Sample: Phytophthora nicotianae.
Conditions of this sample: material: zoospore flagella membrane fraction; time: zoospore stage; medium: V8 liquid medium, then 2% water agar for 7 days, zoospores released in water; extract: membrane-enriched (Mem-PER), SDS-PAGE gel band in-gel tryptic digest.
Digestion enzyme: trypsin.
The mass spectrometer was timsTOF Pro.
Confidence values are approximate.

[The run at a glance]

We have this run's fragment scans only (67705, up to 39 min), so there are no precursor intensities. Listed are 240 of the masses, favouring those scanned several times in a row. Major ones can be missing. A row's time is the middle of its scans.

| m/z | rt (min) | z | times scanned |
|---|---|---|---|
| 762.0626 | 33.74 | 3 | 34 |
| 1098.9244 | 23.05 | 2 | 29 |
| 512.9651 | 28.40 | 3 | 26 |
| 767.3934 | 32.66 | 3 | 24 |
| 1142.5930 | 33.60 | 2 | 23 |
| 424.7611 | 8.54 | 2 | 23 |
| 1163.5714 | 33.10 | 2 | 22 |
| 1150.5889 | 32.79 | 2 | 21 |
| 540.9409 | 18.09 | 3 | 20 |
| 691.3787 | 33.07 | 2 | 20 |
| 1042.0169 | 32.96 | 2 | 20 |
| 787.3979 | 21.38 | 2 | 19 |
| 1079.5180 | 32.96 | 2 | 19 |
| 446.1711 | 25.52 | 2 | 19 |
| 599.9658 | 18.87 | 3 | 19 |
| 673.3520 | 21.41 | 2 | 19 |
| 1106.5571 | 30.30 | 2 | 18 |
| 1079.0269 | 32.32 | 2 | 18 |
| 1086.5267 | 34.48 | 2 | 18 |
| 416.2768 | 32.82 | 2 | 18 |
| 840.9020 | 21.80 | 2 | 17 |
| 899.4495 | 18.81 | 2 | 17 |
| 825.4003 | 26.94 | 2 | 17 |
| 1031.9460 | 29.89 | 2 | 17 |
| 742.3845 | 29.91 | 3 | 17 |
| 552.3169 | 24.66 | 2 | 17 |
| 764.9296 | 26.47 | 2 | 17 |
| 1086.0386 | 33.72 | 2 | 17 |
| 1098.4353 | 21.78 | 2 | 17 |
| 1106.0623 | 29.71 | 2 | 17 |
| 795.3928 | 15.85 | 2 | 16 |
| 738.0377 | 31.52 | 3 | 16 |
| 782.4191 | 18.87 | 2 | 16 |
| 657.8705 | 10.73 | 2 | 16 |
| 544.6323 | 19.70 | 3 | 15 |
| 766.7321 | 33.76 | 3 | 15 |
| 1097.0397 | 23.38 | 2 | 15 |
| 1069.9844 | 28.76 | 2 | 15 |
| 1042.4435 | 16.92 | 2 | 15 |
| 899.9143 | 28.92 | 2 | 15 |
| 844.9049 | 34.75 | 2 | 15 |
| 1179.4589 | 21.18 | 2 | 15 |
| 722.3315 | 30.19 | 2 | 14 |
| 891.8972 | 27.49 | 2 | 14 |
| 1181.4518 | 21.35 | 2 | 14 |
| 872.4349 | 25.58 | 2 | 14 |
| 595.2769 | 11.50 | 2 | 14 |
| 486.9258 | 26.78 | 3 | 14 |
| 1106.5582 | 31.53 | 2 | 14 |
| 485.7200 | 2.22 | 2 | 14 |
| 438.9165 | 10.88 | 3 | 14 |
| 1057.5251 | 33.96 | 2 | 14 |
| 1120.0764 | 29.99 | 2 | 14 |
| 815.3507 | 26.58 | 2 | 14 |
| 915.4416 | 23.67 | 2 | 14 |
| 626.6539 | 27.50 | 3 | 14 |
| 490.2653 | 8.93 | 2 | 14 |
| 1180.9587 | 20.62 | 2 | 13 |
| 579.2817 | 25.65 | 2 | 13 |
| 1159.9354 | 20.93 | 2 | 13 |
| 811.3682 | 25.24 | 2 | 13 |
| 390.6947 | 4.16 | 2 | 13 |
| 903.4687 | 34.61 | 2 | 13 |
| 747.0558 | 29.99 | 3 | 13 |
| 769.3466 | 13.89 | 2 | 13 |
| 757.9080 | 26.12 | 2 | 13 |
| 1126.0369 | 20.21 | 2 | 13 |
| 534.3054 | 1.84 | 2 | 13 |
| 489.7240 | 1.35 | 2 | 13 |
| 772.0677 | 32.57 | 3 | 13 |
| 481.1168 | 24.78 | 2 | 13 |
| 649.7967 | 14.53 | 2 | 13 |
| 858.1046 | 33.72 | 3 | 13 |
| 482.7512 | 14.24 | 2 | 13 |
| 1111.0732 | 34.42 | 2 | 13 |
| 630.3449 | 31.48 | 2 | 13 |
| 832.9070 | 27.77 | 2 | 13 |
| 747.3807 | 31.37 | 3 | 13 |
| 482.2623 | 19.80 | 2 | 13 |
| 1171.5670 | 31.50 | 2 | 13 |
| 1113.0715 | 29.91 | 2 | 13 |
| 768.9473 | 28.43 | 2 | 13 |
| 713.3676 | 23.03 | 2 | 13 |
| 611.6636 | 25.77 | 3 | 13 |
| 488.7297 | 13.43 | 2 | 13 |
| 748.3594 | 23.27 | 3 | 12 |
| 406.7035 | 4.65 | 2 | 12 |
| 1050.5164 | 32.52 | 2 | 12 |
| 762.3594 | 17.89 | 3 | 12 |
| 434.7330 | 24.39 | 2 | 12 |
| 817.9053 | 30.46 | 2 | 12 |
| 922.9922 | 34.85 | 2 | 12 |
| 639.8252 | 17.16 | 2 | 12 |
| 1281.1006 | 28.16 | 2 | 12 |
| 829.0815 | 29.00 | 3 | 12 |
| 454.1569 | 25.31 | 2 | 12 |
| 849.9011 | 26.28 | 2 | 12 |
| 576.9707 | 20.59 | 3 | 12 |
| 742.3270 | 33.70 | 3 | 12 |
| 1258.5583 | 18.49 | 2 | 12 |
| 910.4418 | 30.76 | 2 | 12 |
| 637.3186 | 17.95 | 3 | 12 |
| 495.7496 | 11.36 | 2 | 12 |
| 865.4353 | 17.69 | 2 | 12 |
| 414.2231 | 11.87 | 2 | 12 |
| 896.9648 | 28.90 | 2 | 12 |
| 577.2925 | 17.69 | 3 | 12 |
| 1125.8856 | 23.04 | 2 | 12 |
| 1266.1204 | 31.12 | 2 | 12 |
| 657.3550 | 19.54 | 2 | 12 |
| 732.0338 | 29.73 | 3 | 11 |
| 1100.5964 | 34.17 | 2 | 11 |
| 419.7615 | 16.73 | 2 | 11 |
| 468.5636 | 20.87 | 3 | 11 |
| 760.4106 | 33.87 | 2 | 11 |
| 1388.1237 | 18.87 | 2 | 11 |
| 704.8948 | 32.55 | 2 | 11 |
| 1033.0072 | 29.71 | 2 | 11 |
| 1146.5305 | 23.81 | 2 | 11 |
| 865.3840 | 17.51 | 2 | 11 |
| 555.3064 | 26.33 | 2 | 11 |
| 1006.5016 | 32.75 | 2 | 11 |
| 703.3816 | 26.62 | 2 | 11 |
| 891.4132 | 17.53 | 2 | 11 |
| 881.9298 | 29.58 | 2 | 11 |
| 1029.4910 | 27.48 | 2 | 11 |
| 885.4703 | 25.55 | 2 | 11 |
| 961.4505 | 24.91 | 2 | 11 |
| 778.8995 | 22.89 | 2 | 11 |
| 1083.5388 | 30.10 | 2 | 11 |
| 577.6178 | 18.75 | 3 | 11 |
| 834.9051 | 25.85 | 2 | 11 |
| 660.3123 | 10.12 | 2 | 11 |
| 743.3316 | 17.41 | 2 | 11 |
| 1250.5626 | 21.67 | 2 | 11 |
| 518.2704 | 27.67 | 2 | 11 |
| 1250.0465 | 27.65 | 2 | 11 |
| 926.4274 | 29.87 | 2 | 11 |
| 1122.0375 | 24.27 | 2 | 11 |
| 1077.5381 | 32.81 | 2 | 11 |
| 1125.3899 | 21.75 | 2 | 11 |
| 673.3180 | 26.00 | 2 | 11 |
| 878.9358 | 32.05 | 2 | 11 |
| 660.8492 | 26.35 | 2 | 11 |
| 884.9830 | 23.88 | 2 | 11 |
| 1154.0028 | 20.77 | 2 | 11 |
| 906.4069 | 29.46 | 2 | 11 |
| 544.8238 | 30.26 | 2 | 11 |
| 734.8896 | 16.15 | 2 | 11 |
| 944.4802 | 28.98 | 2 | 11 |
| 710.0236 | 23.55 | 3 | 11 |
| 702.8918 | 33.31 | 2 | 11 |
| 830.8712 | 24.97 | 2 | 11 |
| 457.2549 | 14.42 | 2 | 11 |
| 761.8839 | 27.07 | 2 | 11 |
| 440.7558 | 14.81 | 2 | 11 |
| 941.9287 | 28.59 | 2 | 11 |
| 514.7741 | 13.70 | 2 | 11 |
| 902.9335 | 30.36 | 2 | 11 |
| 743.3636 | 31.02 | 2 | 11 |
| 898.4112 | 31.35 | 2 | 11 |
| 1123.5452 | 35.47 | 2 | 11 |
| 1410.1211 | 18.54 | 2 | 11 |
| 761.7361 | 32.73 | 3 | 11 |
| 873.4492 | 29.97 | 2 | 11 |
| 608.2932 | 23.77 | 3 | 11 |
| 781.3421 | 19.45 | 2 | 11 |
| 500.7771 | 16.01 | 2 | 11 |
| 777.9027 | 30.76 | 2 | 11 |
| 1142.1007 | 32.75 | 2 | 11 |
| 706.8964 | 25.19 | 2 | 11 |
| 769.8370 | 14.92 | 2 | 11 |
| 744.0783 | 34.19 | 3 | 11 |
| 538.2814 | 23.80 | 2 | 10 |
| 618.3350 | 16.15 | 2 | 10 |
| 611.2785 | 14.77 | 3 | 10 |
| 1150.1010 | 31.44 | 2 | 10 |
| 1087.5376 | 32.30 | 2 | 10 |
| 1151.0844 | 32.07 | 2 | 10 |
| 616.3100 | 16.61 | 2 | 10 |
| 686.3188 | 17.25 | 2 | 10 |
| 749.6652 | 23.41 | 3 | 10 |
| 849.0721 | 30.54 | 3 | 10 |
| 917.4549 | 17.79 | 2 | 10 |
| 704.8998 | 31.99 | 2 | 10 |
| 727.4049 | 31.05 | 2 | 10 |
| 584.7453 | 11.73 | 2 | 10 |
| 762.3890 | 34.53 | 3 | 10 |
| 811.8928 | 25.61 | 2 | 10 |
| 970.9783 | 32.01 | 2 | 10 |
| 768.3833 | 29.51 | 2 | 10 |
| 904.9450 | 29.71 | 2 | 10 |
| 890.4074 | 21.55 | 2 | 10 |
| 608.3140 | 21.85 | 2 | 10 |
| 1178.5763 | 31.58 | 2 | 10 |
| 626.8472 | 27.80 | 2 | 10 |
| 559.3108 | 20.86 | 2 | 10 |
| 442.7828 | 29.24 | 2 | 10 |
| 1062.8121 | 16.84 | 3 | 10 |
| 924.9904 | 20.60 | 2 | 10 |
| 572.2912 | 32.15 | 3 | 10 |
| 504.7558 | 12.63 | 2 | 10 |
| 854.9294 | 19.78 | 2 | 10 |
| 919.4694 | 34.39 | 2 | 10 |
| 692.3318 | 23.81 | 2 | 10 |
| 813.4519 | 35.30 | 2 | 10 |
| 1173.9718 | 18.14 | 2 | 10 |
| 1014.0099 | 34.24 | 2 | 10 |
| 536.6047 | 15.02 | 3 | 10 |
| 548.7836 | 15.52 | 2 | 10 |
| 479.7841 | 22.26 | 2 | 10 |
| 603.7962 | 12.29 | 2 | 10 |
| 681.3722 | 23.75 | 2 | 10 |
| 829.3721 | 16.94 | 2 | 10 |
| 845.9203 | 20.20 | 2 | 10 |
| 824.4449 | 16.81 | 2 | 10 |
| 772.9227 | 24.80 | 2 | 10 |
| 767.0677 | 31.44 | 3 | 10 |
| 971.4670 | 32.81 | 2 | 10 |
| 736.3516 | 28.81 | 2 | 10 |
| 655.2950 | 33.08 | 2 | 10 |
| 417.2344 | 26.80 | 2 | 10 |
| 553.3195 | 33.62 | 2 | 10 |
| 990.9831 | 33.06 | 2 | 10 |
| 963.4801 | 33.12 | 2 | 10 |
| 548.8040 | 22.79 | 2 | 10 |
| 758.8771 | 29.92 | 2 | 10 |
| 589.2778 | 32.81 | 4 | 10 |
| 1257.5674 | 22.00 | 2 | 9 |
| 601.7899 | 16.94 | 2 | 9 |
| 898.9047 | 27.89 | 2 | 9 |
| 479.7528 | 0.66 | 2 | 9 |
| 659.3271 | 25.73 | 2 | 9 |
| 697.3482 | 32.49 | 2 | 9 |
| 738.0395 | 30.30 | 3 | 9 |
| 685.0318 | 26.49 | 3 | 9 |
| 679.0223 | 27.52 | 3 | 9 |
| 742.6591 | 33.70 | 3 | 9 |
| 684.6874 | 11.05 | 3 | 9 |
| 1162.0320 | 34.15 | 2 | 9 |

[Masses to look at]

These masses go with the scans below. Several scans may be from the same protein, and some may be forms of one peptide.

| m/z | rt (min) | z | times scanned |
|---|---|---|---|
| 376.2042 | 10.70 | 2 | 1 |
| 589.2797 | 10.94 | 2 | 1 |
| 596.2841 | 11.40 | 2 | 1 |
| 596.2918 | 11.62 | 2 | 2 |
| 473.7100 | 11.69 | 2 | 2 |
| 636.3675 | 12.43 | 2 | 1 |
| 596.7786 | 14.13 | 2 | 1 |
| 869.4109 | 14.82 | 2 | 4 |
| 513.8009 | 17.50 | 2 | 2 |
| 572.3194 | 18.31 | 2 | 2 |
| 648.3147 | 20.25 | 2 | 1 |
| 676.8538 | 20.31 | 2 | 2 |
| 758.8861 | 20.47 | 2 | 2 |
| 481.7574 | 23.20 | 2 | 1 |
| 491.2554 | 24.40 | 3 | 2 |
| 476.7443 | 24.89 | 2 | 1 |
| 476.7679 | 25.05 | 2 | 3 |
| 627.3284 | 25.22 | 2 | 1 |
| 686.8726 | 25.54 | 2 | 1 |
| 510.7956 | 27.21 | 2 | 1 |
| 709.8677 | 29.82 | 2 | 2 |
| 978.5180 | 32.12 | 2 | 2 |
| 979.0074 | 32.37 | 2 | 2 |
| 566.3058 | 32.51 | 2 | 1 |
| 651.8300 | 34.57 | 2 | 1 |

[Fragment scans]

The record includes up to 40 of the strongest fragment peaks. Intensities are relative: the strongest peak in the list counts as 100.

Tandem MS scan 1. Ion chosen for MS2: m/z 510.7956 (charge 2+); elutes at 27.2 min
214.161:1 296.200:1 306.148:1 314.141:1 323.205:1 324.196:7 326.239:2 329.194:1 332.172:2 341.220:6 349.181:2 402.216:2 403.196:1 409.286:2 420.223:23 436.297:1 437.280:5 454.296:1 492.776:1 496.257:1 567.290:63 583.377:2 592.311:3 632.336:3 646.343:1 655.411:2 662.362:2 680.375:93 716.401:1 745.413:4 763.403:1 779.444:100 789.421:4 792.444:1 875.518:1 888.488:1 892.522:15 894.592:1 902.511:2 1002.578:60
Proposed peptides:
* QLVLFASSR - 0.99
Protein: aspartate-semialdehyde dehydrogenase (L915_18978, W2FTT9)
Peak annotations: y7 = 779.444, y6 = 680.375, y5 = 567.290, y4 = 420.223, y8 = 892.522, b3-NH3 = 324.196, b3 = 341.220, b4-NH3 = 437.280, y6-NH3(2+) = 332.172, y6-H2O = 662.362, y3 = 349.181, y4-H2O = 402.216, b4-H2O = 436.297, internal FAS = 306.148, b3-H2O = 323.205, y4-NH3 = 403.196, b4 = 454.296

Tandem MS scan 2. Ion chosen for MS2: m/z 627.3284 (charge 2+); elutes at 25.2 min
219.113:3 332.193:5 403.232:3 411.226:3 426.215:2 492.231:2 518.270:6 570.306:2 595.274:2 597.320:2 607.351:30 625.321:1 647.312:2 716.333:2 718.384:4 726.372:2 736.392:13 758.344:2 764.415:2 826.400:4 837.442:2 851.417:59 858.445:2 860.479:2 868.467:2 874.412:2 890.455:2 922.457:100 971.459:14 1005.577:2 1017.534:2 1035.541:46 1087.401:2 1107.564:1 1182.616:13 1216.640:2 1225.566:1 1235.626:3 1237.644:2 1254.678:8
Proposed peptides:
* AFLADEPVTYK - 0.99
Protein: aspartate-semialdehyde dehydrogenase (L915_18978, W2FTT9)
Peak annotations: y8 = 922.457, y7 = 851.417, y9 = 1035.541, y5 = 607.351, y10 = 1182.616, y6 = 736.392, b5 = 518.270, b3 = 332.193, y6-H2O = 718.384, b4 = 403.232, b2 = 219.113, y3 = 411.226, y7(2+) = 426.215, y9-H2O = 1017.534, b6 = 647.312, b10 = 1107.564

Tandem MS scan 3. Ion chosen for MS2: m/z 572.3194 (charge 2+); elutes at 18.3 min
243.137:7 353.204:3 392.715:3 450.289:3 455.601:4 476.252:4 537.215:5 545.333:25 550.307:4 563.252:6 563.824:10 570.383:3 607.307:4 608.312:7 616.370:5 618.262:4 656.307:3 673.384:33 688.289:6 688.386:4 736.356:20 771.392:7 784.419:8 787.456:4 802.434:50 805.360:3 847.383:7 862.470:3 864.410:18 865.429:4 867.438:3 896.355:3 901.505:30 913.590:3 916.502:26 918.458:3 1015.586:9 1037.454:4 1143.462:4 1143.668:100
Proposed peptides:
* ELVEGAPSTLK - 0.99
Protein: Mitochondrial inner membrane protease ATP23 (AM587_10010921, A0A0W8CC62)
Peak annotations: y8 = 802.434, y9 = 901.505, y5 = 545.333, y8-H2O = 784.419, b2 = 243.137, y6 = 616.370, y8-H2O(2+) = 392.715

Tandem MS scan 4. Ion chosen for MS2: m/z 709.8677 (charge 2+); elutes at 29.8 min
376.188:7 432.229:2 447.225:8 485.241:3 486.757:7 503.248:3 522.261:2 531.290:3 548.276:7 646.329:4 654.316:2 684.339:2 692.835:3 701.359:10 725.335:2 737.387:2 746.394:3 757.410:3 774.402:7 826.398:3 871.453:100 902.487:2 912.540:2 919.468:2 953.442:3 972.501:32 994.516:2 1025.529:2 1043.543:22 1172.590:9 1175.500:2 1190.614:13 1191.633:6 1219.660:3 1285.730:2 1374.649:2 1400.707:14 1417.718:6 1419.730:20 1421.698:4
Proposed peptides:
* DLFATPQDAELAK - 0.99
Protein: Dynein heavy chain linker domain-containing protein (L915_11327, W2GKF1)
Peak annotations: y8 = 871.453, y9 = 972.501, y10 = 1043.543, y11 = 1190.614, p-NH3(2+) = 701.359, y11-H2O = 1172.590, b4 = 447.225, b5 = 548.276, y7 = 774.402, y9(2+) = 486.757, b3 = 376.188, internal PQDAEL = 654.316, y10-H2O = 1025.529

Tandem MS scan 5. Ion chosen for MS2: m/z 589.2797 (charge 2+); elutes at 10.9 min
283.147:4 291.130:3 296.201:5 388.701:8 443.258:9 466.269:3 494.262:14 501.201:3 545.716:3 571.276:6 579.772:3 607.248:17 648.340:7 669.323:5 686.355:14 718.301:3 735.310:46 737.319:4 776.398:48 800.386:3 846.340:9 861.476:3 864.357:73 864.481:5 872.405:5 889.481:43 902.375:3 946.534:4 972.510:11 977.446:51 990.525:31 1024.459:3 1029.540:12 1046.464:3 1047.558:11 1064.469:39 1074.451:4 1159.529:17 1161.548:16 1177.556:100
Proposed peptides:
* LSIEQNDAC[+57.0215]K - 0.99
Protein: Mitochondrial inner membrane protease ATP23 (AM587_10010921, A0A0W8CC62)
Peak annotations: p = 1177.556, y7 = 864.357, y8 = 977.446, y6 = 735.310, y9 = 1064.469, y5 = 607.248, y7-H2O = 846.340, b4 = 443.258, b3-H2O = 296.201, y9-H2O = 1046.464, y6-NH3 = 718.301, b7 = 800.386

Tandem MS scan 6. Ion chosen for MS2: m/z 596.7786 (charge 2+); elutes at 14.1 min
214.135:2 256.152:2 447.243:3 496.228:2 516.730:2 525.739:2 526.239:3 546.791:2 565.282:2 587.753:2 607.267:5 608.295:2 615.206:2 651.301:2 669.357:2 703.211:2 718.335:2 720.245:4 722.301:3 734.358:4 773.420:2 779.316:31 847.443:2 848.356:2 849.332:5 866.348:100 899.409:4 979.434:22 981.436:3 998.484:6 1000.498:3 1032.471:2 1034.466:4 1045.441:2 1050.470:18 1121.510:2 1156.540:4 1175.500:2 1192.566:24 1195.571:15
Proposed peptides:
* AAALSGDC[+57.0215]NWK - 0.99
Protein: Mitochondrial inner membrane protease ATP23 (AM587_10010921, A0A0W8CC62)
Peak annotations: y7 = 866.348, y6 = 779.316, y8 = 979.434, y9 = 1050.470, y4 = 607.267, y5 = 722.301, y9-H2O(2+) = 516.730, y10 = 1121.510, y9(2+) = 525.739

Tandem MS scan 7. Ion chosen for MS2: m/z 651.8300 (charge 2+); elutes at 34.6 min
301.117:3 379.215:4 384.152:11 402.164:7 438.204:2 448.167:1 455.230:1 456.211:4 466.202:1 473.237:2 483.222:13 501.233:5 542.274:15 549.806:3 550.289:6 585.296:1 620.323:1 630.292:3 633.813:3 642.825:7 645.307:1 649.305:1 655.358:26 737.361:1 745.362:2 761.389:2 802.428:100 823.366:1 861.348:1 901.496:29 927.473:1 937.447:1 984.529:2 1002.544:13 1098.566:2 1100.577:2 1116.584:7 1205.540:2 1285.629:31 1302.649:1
Proposed peptides:
* DANTVFLYGFR - 0.99
Protein: 40S ribosomal protein S24 (AM587_10014458, W2L9S2)
Peak annotations: y6 = 802.428, y7 = 901.496, y5 = 655.358, y4 = 542.274, y8 = 1002.544, b5-H2O = 483.222, b4-H2O = 384.152, b4 = 402.164, p-H2O(2+) = 642.825, y9 = 1116.584, y9-NH3(2+) = 550.289, b5 = 501.233, b6-H2O = 630.292, b3 = 301.117, b7 = 761.389, a5 = 473.237, y8-H2O = 984.529, p = 1302.649

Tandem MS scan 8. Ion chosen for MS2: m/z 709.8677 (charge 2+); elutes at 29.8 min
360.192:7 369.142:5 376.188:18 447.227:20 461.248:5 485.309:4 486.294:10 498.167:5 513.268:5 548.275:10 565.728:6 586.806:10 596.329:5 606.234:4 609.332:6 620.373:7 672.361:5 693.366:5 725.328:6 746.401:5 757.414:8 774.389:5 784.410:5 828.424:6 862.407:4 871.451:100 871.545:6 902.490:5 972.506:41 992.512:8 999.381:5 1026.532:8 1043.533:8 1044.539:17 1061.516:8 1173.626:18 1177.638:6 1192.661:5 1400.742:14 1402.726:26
Same precursor as scan 4 and at about the same time. Recurring here: that scan's b3, b4, b5, y7, y8, y9 and y10.
Proposed peptides:
* DLFATPQDAELAK - 0.90
Protein: Dynein heavy chain linker domain-containing protein (L915_11327, W2GKF1)
Peak annotations: y8 = 871.451, y9 = 972.506, b4 = 447.227, b3 = 376.188, y11-H2O(2+) = 586.806, b5 = 548.275, y10 = 1043.533, y10-H2O(2+) = 513.268, y7 = 774.389

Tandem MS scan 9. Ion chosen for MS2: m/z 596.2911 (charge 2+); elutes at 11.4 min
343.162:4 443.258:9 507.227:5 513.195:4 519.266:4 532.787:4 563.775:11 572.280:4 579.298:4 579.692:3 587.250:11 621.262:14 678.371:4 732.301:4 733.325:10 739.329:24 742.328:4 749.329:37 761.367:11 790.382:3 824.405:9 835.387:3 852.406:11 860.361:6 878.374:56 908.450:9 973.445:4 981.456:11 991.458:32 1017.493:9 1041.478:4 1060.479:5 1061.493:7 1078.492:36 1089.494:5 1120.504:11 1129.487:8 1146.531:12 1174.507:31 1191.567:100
Relative to scan 5, this peptide measures about 14.02 Da heavier. Shared peaks include scan 5's b4. Moved by the same mass: scan 5's y6 to 749.329, y7 to 878.374, y8 to 991.458, y9 to 1078.492.
Proposed peptides:
* LSIEQNDAC[+71.0371]K - 0.70
Protein: Mitochondrial inner membrane protease ATP23 (AM587_10010921, A0A0W8CC62), if the peptide is right
Peak annotations: y7 = 878.374, y6 = 749.329, y9 = 1078.492, y8 = 991.458, b4 = 443.258, y7-H2O = 860.361, y9-H2O = 1060.479, y4 = 507.227, y8-H2O = 973.445, y6-NH3 = 732.301

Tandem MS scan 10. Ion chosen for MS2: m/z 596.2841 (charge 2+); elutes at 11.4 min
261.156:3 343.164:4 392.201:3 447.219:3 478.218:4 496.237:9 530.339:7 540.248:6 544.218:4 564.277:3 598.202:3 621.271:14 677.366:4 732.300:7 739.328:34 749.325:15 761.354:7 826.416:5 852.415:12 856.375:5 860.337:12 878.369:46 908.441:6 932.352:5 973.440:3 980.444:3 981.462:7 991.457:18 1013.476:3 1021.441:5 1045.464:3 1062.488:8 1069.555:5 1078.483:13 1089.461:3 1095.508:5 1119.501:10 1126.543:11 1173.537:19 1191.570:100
Proposed peptides:
* LSIEQNDAC[+71.0371]K - 0.40
Protein: Mitochondrial inner membrane protease ATP23 (AM587_10010921, A0A0W8CC62), if the peptide is right
Peak annotations: p = 1191.570, y7 = 878.369, y8 = 991.457, y6 = 749.325, y5 = 621.271, y9 = 1078.483, y8(2+) = 496.237, y6-NH3 = 732.300, y8-H2O = 973.440, b9 = 1045.464, y3 = 392.201

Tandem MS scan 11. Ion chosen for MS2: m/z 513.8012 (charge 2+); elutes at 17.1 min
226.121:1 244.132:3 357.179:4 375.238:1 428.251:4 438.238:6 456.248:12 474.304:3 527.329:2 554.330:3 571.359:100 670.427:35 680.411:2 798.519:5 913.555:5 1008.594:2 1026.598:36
Proposed peptides:
* [+42.0106]-ADKVPVTVR - 0.99
Protein: 40S ribosomal protein S24 (AM587_10014458, W2L9S2)
Peak annotations: y5 = 571.359, p = 1026.598, y6 = 670.427, b4 = 456.248, b4-H2O = 438.238, y8 = 913.555, y7 = 798.519, b3 = 357.179, a4 = 428.251, y5-NH3 = 554.330, y4 = 474.304, internal DK = 244.132, y3 = 375.238

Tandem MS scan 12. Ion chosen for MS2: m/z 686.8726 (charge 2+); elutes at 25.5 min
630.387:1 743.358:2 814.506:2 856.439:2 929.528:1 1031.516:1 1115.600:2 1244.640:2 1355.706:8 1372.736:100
Proposed peptides:
* KEDADALIEQLK - 0.90
Protein: Mitochondrial inner membrane protease ATP23 (AM587_10010921, A0A0W8CC62)
Peak annotations: p = 1372.736, y10 = 1115.600, y11 = 1244.640, b7 = 743.358, y7 = 814.506, b8 = 856.439, y8 = 929.528, y5 = 630.387

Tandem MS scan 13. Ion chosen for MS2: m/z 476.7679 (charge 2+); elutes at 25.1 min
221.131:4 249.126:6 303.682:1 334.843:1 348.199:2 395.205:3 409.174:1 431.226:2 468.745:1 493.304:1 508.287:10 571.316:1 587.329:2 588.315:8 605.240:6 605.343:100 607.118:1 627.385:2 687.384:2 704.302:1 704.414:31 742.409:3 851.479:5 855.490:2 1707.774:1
Proposed peptides:
* TFVYAVPR - 0.80
Protein: Dynein heavy chain linker domain-containing protein (L915_11327, W2GKF1), if the peptide is right
Peak annotations: y5 = 605.343, y6 = 704.414, y5-NH3 = 588.315, b2 = 249.126, y7 = 851.479, a2 = 221.131, y6-NH3 = 687.384, internal YAVP = 431.226

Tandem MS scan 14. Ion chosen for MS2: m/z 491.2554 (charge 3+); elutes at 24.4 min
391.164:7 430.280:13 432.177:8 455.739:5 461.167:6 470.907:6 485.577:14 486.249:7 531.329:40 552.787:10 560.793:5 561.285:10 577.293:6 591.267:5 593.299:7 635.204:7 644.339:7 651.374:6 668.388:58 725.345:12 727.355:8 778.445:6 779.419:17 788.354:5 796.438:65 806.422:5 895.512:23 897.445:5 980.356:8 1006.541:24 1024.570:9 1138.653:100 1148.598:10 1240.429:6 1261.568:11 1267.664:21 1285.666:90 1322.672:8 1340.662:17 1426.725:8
Proposed peptides:
* WFDQVQHTVGVR - 0.99
Protein: Eukaryotic translation elongation factor 1 epsilon-1 (AM587_10009491, W2NAA5)
Peak annotations: y11 = 1285.666, y7 = 796.438, y6 = 668.388, y5 = 531.329, y9-NH3 = 1006.541, y8 = 895.512, y11-H2O = 1267.664, y7-NH3 = 779.419, p-NH3(3+) = 485.577, y4 = 430.280, y10-NH3(2+) = 561.285, internal FDQ = 391.164, y7-H2O = 778.445, y10-H2O(2+) = 560.793, b10-NH3(2+) = 591.267

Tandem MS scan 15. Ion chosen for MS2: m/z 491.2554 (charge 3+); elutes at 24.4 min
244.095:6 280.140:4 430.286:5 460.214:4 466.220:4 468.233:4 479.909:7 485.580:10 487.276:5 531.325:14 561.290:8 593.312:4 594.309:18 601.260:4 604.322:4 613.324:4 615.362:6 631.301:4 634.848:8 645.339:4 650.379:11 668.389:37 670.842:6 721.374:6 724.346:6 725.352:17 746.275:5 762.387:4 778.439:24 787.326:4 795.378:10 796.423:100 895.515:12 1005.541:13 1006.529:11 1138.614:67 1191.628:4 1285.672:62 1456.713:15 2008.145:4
The same precursor as scan 14 and at about the same time. Recurring here: that scan's y4, y5, y6, y8 and y11.
Proposed peptides:
* WFDQVQHTVGVR - 0.90
Protein: Eukaryotic translation elongation factor 1 epsilon-1 (AM587_10009491, W2NAA5)
Peak annotations: y10 = 1138.614, y11 = 1285.672, y6 = 668.389, y7-H2O = 778.439, y5 = 531.325, y8 = 895.515, y6-H2O = 650.379, p-NH3(3+) = 485.580, y10-NH3(2+) = 561.290, internal DQ = 244.095, y4 = 430.286

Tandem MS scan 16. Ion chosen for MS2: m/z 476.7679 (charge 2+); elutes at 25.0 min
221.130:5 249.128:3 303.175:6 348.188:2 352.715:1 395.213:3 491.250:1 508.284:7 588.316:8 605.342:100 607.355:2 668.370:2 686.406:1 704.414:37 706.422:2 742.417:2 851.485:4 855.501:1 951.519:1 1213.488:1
Proposed peptides:
* TFVYAVPR - 0.70
Protein: Dynein heavy chain linker domain-containing protein (L915_11327, W2GKF1), if the peptide is right
Peak annotations: y5 = 605.342, y6 = 704.414, y5-NH3 = 588.316, y5(2+) = 303.175, a2 = 221.130, y7 = 851.485, b2 = 249.128, b3 = 348.188, y6(2+) = 352.715

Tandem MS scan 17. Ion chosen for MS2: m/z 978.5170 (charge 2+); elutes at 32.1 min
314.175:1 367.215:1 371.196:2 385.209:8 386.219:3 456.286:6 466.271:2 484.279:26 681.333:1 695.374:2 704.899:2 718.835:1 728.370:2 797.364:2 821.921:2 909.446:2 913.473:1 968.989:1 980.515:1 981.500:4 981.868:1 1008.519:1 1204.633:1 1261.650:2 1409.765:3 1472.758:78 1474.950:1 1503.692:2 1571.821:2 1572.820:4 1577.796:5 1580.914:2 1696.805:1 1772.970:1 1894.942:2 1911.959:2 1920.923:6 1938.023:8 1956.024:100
Proposed peptides:
* ELAAVPNGPVVIDNSSAFR - 0.90
Protein: aspartate-semialdehyde dehydrogenase (L915_18978, W2FTT9)
Peak annotations: p = 1956.024, y14 = 1472.758, b5 = 484.279, b4 = 385.209, a5 = 456.286, y15 M+1 = 1572.820, y15 = 1571.821, y8 = 909.446, y14-NH3(2+) = 728.370, b7 = 695.374, b5-H2O = 466.271, y12 = 1261.650, y11 = 1204.633, b3 = 314.175, y9 = 1008.519, y6 = 681.333

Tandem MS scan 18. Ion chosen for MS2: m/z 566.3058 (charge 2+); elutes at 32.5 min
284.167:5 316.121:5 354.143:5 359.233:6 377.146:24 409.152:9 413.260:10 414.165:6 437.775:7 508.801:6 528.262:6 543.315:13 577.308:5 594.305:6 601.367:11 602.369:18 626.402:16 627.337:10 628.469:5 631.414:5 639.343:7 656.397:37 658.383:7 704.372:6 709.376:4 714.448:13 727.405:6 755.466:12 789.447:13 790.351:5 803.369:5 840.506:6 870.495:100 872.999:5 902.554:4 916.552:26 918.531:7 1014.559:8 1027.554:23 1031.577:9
Proposed peptides:
* NFDVIDLAPK - 0.80
Protein: Eukaryotic translation elongation factor 1 epsilon-1 (AM587_10009491, W2NAA5), if the peptide is right
Peak annotations: y8 = 870.495, y6 = 656.397, b3 = 377.146, y5 = 543.315, y7 = 755.466

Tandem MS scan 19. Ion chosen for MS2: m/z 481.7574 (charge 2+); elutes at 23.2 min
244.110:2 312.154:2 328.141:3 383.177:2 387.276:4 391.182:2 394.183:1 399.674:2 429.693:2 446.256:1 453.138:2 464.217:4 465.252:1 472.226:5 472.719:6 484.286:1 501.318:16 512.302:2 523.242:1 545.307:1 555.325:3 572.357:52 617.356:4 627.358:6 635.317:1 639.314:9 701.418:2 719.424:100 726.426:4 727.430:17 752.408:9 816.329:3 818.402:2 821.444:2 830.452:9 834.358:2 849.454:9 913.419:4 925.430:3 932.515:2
Proposed peptides:
* DQFANLVR - 0.99
Protein: Eukaryotic translation elongation factor 1 epsilon-1 (AM587_10009491, W2NAA5)
Peak annotations: y6 = 719.424, y5 = 572.357, y4 = 501.318, y7-NH3 = 830.452, y3 = 387.276, y5-NH3 = 555.325, y4-NH3 = 484.286

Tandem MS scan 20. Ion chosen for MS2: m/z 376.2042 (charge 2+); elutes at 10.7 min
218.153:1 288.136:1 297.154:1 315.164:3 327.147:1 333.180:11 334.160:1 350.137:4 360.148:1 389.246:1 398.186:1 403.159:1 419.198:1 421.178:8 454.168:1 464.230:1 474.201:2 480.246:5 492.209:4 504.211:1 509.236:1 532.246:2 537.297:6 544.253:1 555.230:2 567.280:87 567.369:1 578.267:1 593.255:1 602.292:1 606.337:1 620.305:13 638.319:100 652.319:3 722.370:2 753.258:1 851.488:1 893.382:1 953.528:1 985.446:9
Proposed peptides:
* LASFDAK - 0.99
Protein: Mitochondrial inner membrane protease ATP23 (AM587_10010921, A0A0W8CC62)
Peak annotations: y6 = 638.319, y5 = 567.280, y6-H2O = 620.305, y3 = 333.180, internal ASFD = 421.178, y4 = 480.246, internal SFD = 350.137, y3-H2O = 315.164, y2 = 218.153

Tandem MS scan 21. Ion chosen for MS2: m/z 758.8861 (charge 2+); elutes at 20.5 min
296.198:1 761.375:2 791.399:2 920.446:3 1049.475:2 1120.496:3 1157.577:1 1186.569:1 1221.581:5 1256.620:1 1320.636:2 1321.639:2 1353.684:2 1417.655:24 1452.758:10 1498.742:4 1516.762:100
Proposed peptides:
* VPVTAEEEM[+15.9949]ALSPK - 0.90
Protein: Mitochondrial inner membrane protease ATP23 (AM587_10010921, A0A0W8CC62)
Peak annotations: p = 1516.762, y11 = 1221.581, y8 = 920.446, y9 = 1049.475, y12 M+1 = 1321.639, y12 = 1320.636, y7 = 791.399, b3 = 296.198, y11-CH4SO = 1157.577, b11 = 1186.569

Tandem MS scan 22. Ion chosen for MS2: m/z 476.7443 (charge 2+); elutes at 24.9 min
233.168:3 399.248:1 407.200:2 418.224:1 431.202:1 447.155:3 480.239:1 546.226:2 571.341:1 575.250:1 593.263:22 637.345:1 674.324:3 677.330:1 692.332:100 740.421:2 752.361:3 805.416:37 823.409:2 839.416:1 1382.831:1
Proposed peptides:
* FLVDAMEK - 0.99
Protein: Mitochondrial inner membrane protease ATP23 (AM587_10010921, A0A0W8CC62)
Peak annotations: y6 = 692.332, y7 = 805.416, y5 = 593.263, internal DAME = 447.155, y6-H2O = 674.324, a2 = 233.168, y3 = 407.200, b6 = 677.330, y5-H2O = 575.250

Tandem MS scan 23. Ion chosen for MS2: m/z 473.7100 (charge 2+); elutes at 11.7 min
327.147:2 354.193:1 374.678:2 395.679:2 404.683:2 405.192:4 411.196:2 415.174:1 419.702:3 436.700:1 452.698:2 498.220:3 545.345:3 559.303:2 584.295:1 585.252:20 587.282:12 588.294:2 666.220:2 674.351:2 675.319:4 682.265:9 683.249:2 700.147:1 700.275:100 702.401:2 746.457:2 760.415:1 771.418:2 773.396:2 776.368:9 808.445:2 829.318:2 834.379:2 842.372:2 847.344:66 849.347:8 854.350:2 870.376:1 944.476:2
Proposed peptides:
* VFDSC[+57.0215]YR - 0.99
Protein: Mitochondrial inner membrane protease ATP23 (AM587_10010921, A0A0W8CC62)
Peak annotations: y5 = 700.275, y6 = 847.344, y4 = 585.252, y5-H2O = 682.265, y3 = 498.220, y6-H2O = 829.318, y5-NH3 = 683.249, y6-H2O(2+) = 415.174

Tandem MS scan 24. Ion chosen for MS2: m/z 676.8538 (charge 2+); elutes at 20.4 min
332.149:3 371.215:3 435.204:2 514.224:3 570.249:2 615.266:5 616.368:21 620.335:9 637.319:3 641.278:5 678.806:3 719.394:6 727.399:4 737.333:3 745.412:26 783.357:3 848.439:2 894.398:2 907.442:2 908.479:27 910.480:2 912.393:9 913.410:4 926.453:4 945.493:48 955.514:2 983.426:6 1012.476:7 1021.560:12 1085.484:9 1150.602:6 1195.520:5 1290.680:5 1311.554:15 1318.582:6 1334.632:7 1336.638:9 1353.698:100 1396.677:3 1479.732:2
Proposed peptides:
* TTELYEPSTIAK - 0.90
Protein: Eukaryotic translation elongation factor 1 epsilon-1 (AM587_10009491, W2NAA5)
Peak annotations: y8 = 908.479, y7 = 745.412, y6 = 616.368, y9 = 1021.560, y10 = 1150.602, y7-H2O = 727.399, b3 = 332.149, b6 = 737.333

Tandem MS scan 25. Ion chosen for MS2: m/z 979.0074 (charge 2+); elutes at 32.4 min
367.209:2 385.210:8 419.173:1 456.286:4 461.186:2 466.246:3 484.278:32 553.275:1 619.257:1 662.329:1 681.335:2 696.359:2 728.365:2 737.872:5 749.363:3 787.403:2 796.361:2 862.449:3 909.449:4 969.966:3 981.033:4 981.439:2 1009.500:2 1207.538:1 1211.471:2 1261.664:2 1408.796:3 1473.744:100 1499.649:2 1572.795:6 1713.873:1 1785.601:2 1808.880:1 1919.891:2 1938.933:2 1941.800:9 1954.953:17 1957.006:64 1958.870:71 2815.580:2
Relative to scan 17, this peptide measures about 0.98 Da heavier. Recurring here: that scan's b4, b5, y6, y8 and y12. Shifted by that mass: scan 17's b7 to 696.359, y14 to 1473.744, y15 to 1572.795.
Proposed peptides:
* ELAAVPN[+0.9840]GPVVIDNSSAFR - 0.90
Protein: aspartate-semialdehyde dehydrogenase (L915_18978, W2FTT9)
Peak annotations: y14 = 1473.744, p = 1957.006, b5 = 484.278, b4 = 385.210, y15 = 1572.795, a5 = 456.286, y8 = 909.449, y12 = 1261.664, y14-H2O(2+) = 728.365, y6 = 681.335, b7 = 696.359, y7 = 796.361

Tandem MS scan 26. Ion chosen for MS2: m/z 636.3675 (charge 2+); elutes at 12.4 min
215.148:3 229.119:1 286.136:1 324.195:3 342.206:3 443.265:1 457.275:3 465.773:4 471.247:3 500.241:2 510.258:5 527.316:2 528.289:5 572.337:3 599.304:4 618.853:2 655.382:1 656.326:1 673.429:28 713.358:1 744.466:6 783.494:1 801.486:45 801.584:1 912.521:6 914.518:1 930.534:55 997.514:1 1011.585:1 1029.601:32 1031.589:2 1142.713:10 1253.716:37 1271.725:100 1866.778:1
Relative to scan 3, this peptide measures about 128.10 Da heavier. Shifted by that mass: scan 3's y5 to 673.429 (y6 here), y6 to 744.466 (y7 here), y8 to 930.534 (y9 here), y9 to 1029.601 (y10 here).
Proposed peptides:
* ELVEGAPSTLKK - 0.99
Protein: Mitochondrial inner membrane protease ATP23 (AM587_10010921, A0A0W8CC62)
Peak annotations: p = 1271.725, y9 = 930.534, y8 = 801.486, y10 = 1029.601, y6 = 673.429, y7 = 744.466, y9-H2O = 912.521, b5-H2O = 510.258, y9(2+) = 465.773, b6 = 599.304, b3 = 342.206, b3-H2O = 324.195, b4 = 471.247, y10-H2O = 1011.585, b10 = 997.514, internal VE = 229.119

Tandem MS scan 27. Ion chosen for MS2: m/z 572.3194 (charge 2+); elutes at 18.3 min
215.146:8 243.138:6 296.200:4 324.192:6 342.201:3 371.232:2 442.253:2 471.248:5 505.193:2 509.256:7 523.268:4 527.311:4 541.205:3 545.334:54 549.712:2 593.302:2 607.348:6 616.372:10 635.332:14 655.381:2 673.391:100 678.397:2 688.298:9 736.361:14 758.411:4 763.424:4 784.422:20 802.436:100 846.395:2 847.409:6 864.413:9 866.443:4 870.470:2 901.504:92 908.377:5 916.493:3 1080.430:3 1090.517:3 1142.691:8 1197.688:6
Same precursor as scan 3 and at about the same time. Recurring here: that scan's b2, y5, y6, y8 and y9.
Proposed peptides:
* ELVEGAPSTLK - 0.99
Protein: Mitochondrial inner membrane protease ATP23 (AM587_10010921, A0A0W8CC62)
Peak annotations: y7 = 673.391, y8 = 802.436, y9 = 901.504, y5 = 545.334, y8-H2O = 784.422, y6 = 616.372, b3-H2O = 324.192, b2 = 243.138, b4 = 471.248, b3 = 342.201, y7-H2O = 655.381, y9-H2O(2+) = 442.253

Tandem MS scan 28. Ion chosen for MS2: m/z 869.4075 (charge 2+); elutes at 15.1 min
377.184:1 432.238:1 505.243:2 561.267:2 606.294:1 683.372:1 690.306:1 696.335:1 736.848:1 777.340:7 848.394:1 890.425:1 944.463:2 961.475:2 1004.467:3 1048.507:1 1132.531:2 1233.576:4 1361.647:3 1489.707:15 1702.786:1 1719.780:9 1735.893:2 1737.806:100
Proposed peptides:
* TFQGATQNLSEEEQR - 0.99
Protein: Mitochondrial inner membrane protease ATP23 (AM587_10010921, A0A0W8CC62)
Peak annotations: p = 1737.806, y13 = 1489.707, y6 = 777.340, y10 = 1233.576, y8 = 1004.467, y12 = 1361.647, y9 = 1132.531, b9 = 961.475, b9-NH3 = 944.463, y4 = 561.267, b5 = 505.243, y13-NH3(2+) = 736.848, y7 = 890.425, b8 = 848.394, b10 = 1048.507, y5 = 690.306, b3 = 377.184, b6 = 606.294

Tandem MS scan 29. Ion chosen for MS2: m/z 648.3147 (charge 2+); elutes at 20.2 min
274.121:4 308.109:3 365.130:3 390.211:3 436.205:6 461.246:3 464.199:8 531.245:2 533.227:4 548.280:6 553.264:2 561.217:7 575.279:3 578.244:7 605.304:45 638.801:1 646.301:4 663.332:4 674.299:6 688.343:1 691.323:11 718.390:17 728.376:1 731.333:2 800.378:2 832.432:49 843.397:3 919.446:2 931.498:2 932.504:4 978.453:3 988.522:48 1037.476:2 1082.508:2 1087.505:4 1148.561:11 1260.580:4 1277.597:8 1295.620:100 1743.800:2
Proposed peptides:
* FC[+57.0215]GVNLGSAASGR - 0.99
Protein: Eukaryotic translation elongation factor 1 epsilon-1 (AM587_10009491, W2NAA5)
Peak annotations: p = 1295.620, y9 = 832.432, y11 = 988.522, y7 = 605.304, y8 = 718.390, y12 = 1148.561, b6 = 691.323, b4 = 464.199, b5-NH3 = 561.217, b5 = 578.244, a4 = 436.205, b6-NH3 = 674.299, y6 = 548.280, a6 = 663.332, y4 = 390.211, b2 = 308.109, b3 = 365.130, y5 = 461.246, y10 = 931.498, b7-NH3 = 731.333

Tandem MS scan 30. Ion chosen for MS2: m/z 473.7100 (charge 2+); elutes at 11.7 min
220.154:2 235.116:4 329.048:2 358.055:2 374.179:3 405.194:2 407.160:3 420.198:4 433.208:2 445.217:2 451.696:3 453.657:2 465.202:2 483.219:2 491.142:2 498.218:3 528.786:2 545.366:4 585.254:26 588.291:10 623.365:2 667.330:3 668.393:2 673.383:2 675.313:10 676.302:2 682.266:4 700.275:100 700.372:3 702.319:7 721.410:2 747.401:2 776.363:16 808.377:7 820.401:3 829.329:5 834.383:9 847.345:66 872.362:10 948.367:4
Same precursor as scan 23 and at about the same time. Recurring here: scan 23's y3, y4, y5 and y6.
Proposed peptides:
* VFDSC[+57.0215]YR - 0.99
Protein: Mitochondrial inner membrane protease ATP23 (AM587_10010921, A0A0W8CC62)
Peak annotations: y5 = 700.275, y6 = 847.345, y4 = 585.254, y6-H2O = 829.329, y5-H2O = 682.266, y3 = 498.218, p-NH3(2+) = 465.202

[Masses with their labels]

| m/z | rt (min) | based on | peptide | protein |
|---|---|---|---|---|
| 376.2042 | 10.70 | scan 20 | LASFDAK | Mitochondrial inner membrane protease ATP23 (A0A0W8CC62) |
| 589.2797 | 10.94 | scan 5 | LSIEQNDAC[+57.0215]K | Mitochondrial inner membrane protease ATP23 (A0A0W8CC62) |
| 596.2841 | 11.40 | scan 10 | LSIEQNDAC[+71.0371]K (only a guess) | Mitochondrial inner membrane protease ATP23 (A0A0W8CC62), if the peptide is right |
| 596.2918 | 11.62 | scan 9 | LSIEQNDAC[+71.0371]K (uncertain) | Mitochondrial inner membrane protease ATP23 (A0A0W8CC62), if the peptide is right |
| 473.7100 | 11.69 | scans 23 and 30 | VFDSC[+57.0215]YR | Mitochondrial inner membrane protease ATP23 (A0A0W8CC62) |
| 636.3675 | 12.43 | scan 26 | ELVEGAPSTLKK | Mitochondrial inner membrane protease ATP23 (A0A0W8CC62) |
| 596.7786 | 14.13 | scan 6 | AAALSGDC[+57.0215]NWK | Mitochondrial inner membrane protease ATP23 (A0A0W8CC62) |
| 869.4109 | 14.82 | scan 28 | TFQGATQNLSEEEQR | Mitochondrial inner membrane protease ATP23 (A0A0W8CC62) |
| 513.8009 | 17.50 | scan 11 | [+42.0106]-ADKVPVTVR | 40S ribosomal protein S24 (W2L9S2) |
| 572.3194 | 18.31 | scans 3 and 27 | ELVEGAPSTLK | Mitochondrial inner membrane protease ATP23 (A0A0W8CC62) |
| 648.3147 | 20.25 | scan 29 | FC[+57.0215]GVNLGSAASGR | Eukaryotic translation elongation factor 1 epsilon-1 (W2NAA5) |
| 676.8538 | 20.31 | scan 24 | TTELYEPSTIAK | Eukaryotic translation elongation factor 1 epsilon-1 (W2NAA5) |
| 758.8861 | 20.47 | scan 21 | VPVTAEEEM[+15.9949]ALSPK | Mitochondrial inner membrane protease ATP23 (A0A0W8CC62) |
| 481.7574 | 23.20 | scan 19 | DQFANLVR | Eukaryotic translation elongation factor 1 epsilon-1 (W2NAA5) |
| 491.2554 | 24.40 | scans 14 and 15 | WFDQVQHTVGVR | Eukaryotic translation elongation factor 1 epsilon-1 (W2NAA5) |
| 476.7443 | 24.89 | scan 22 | FLVDAMEK | Mitochondrial inner membrane protease ATP23 (A0A0W8CC62) |
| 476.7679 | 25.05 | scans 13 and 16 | TFVYAVPR (uncertain) | Dynein heavy chain linker domain-containing protein (W2GKF1), if the peptide is right |
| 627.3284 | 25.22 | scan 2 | AFLADEPVTYK | aspartate-semialdehyde dehydrogenase (W2FTT9) |
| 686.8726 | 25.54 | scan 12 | KEDADALIEQLK | Mitochondrial inner membrane protease ATP23 (A0A0W8CC62) |
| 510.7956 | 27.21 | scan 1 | QLVLFASSR | aspartate-semialdehyde dehydrogenase (W2FTT9) |
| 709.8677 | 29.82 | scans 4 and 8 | DLFATPQDAELAK | Dynein heavy chain linker domain-containing protein (W2GKF1) |
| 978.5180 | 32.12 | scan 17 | ELAAVPNGPVVIDNSSAFR | aspartate-semialdehyde dehydrogenase (W2FTT9) |
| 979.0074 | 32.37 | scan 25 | ELAAVPN[+0.9840]GPVVIDNSSAFR | aspartate-semialdehyde dehydrogenase (W2FTT9) |
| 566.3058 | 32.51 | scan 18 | NFDVIDLAPK (uncertain) | Eukaryotic translation elongation factor 1 epsilon-1 (W2NAA5), if the peptide is right |
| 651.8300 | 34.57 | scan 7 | DANTVFLYGFR | 40S ribosomal protein S24 (W2L9S2) |

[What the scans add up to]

- Scans 1, 2, 17 and 25: 3 peptides of aspartate-semialdehyde dehydrogenase (L915_18978, W2FTT9). These scans cover residues 35-43, 87-105 and 186-196 of its 392 residues.
- Scans 3, 5, 6, 12, 20, 21, 22, 23, 26, 27, 28 and 30: 10 peptides of Mitochondrial inner membrane protease ATP23 (AM587_10010921, A0A0W8CC62). These scans cover residues 38-51, 115-121, 143-154, 158-169, 179-193, 213-220, 300-310, 334-343 and 353-359 of its 368 residues. Scans 9 and 10 may belong here too.
- Scans 7 and 11: 2 peptides of 40S ribosomal protein S24 (AM587_10014458, W2L9S2). These scans cover residues 2-10 and 54-64 of its 137 residues.
- Scans 14, 15, 19, 24 and 29: 4 peptides of Eukaryotic translation elongation factor 1 epsilon-1 (AM587_10009491, W2NAA5). These scans cover residues 20-32, 40-51 and 138-157 of its 176 residues. Scan 18 may belong here too.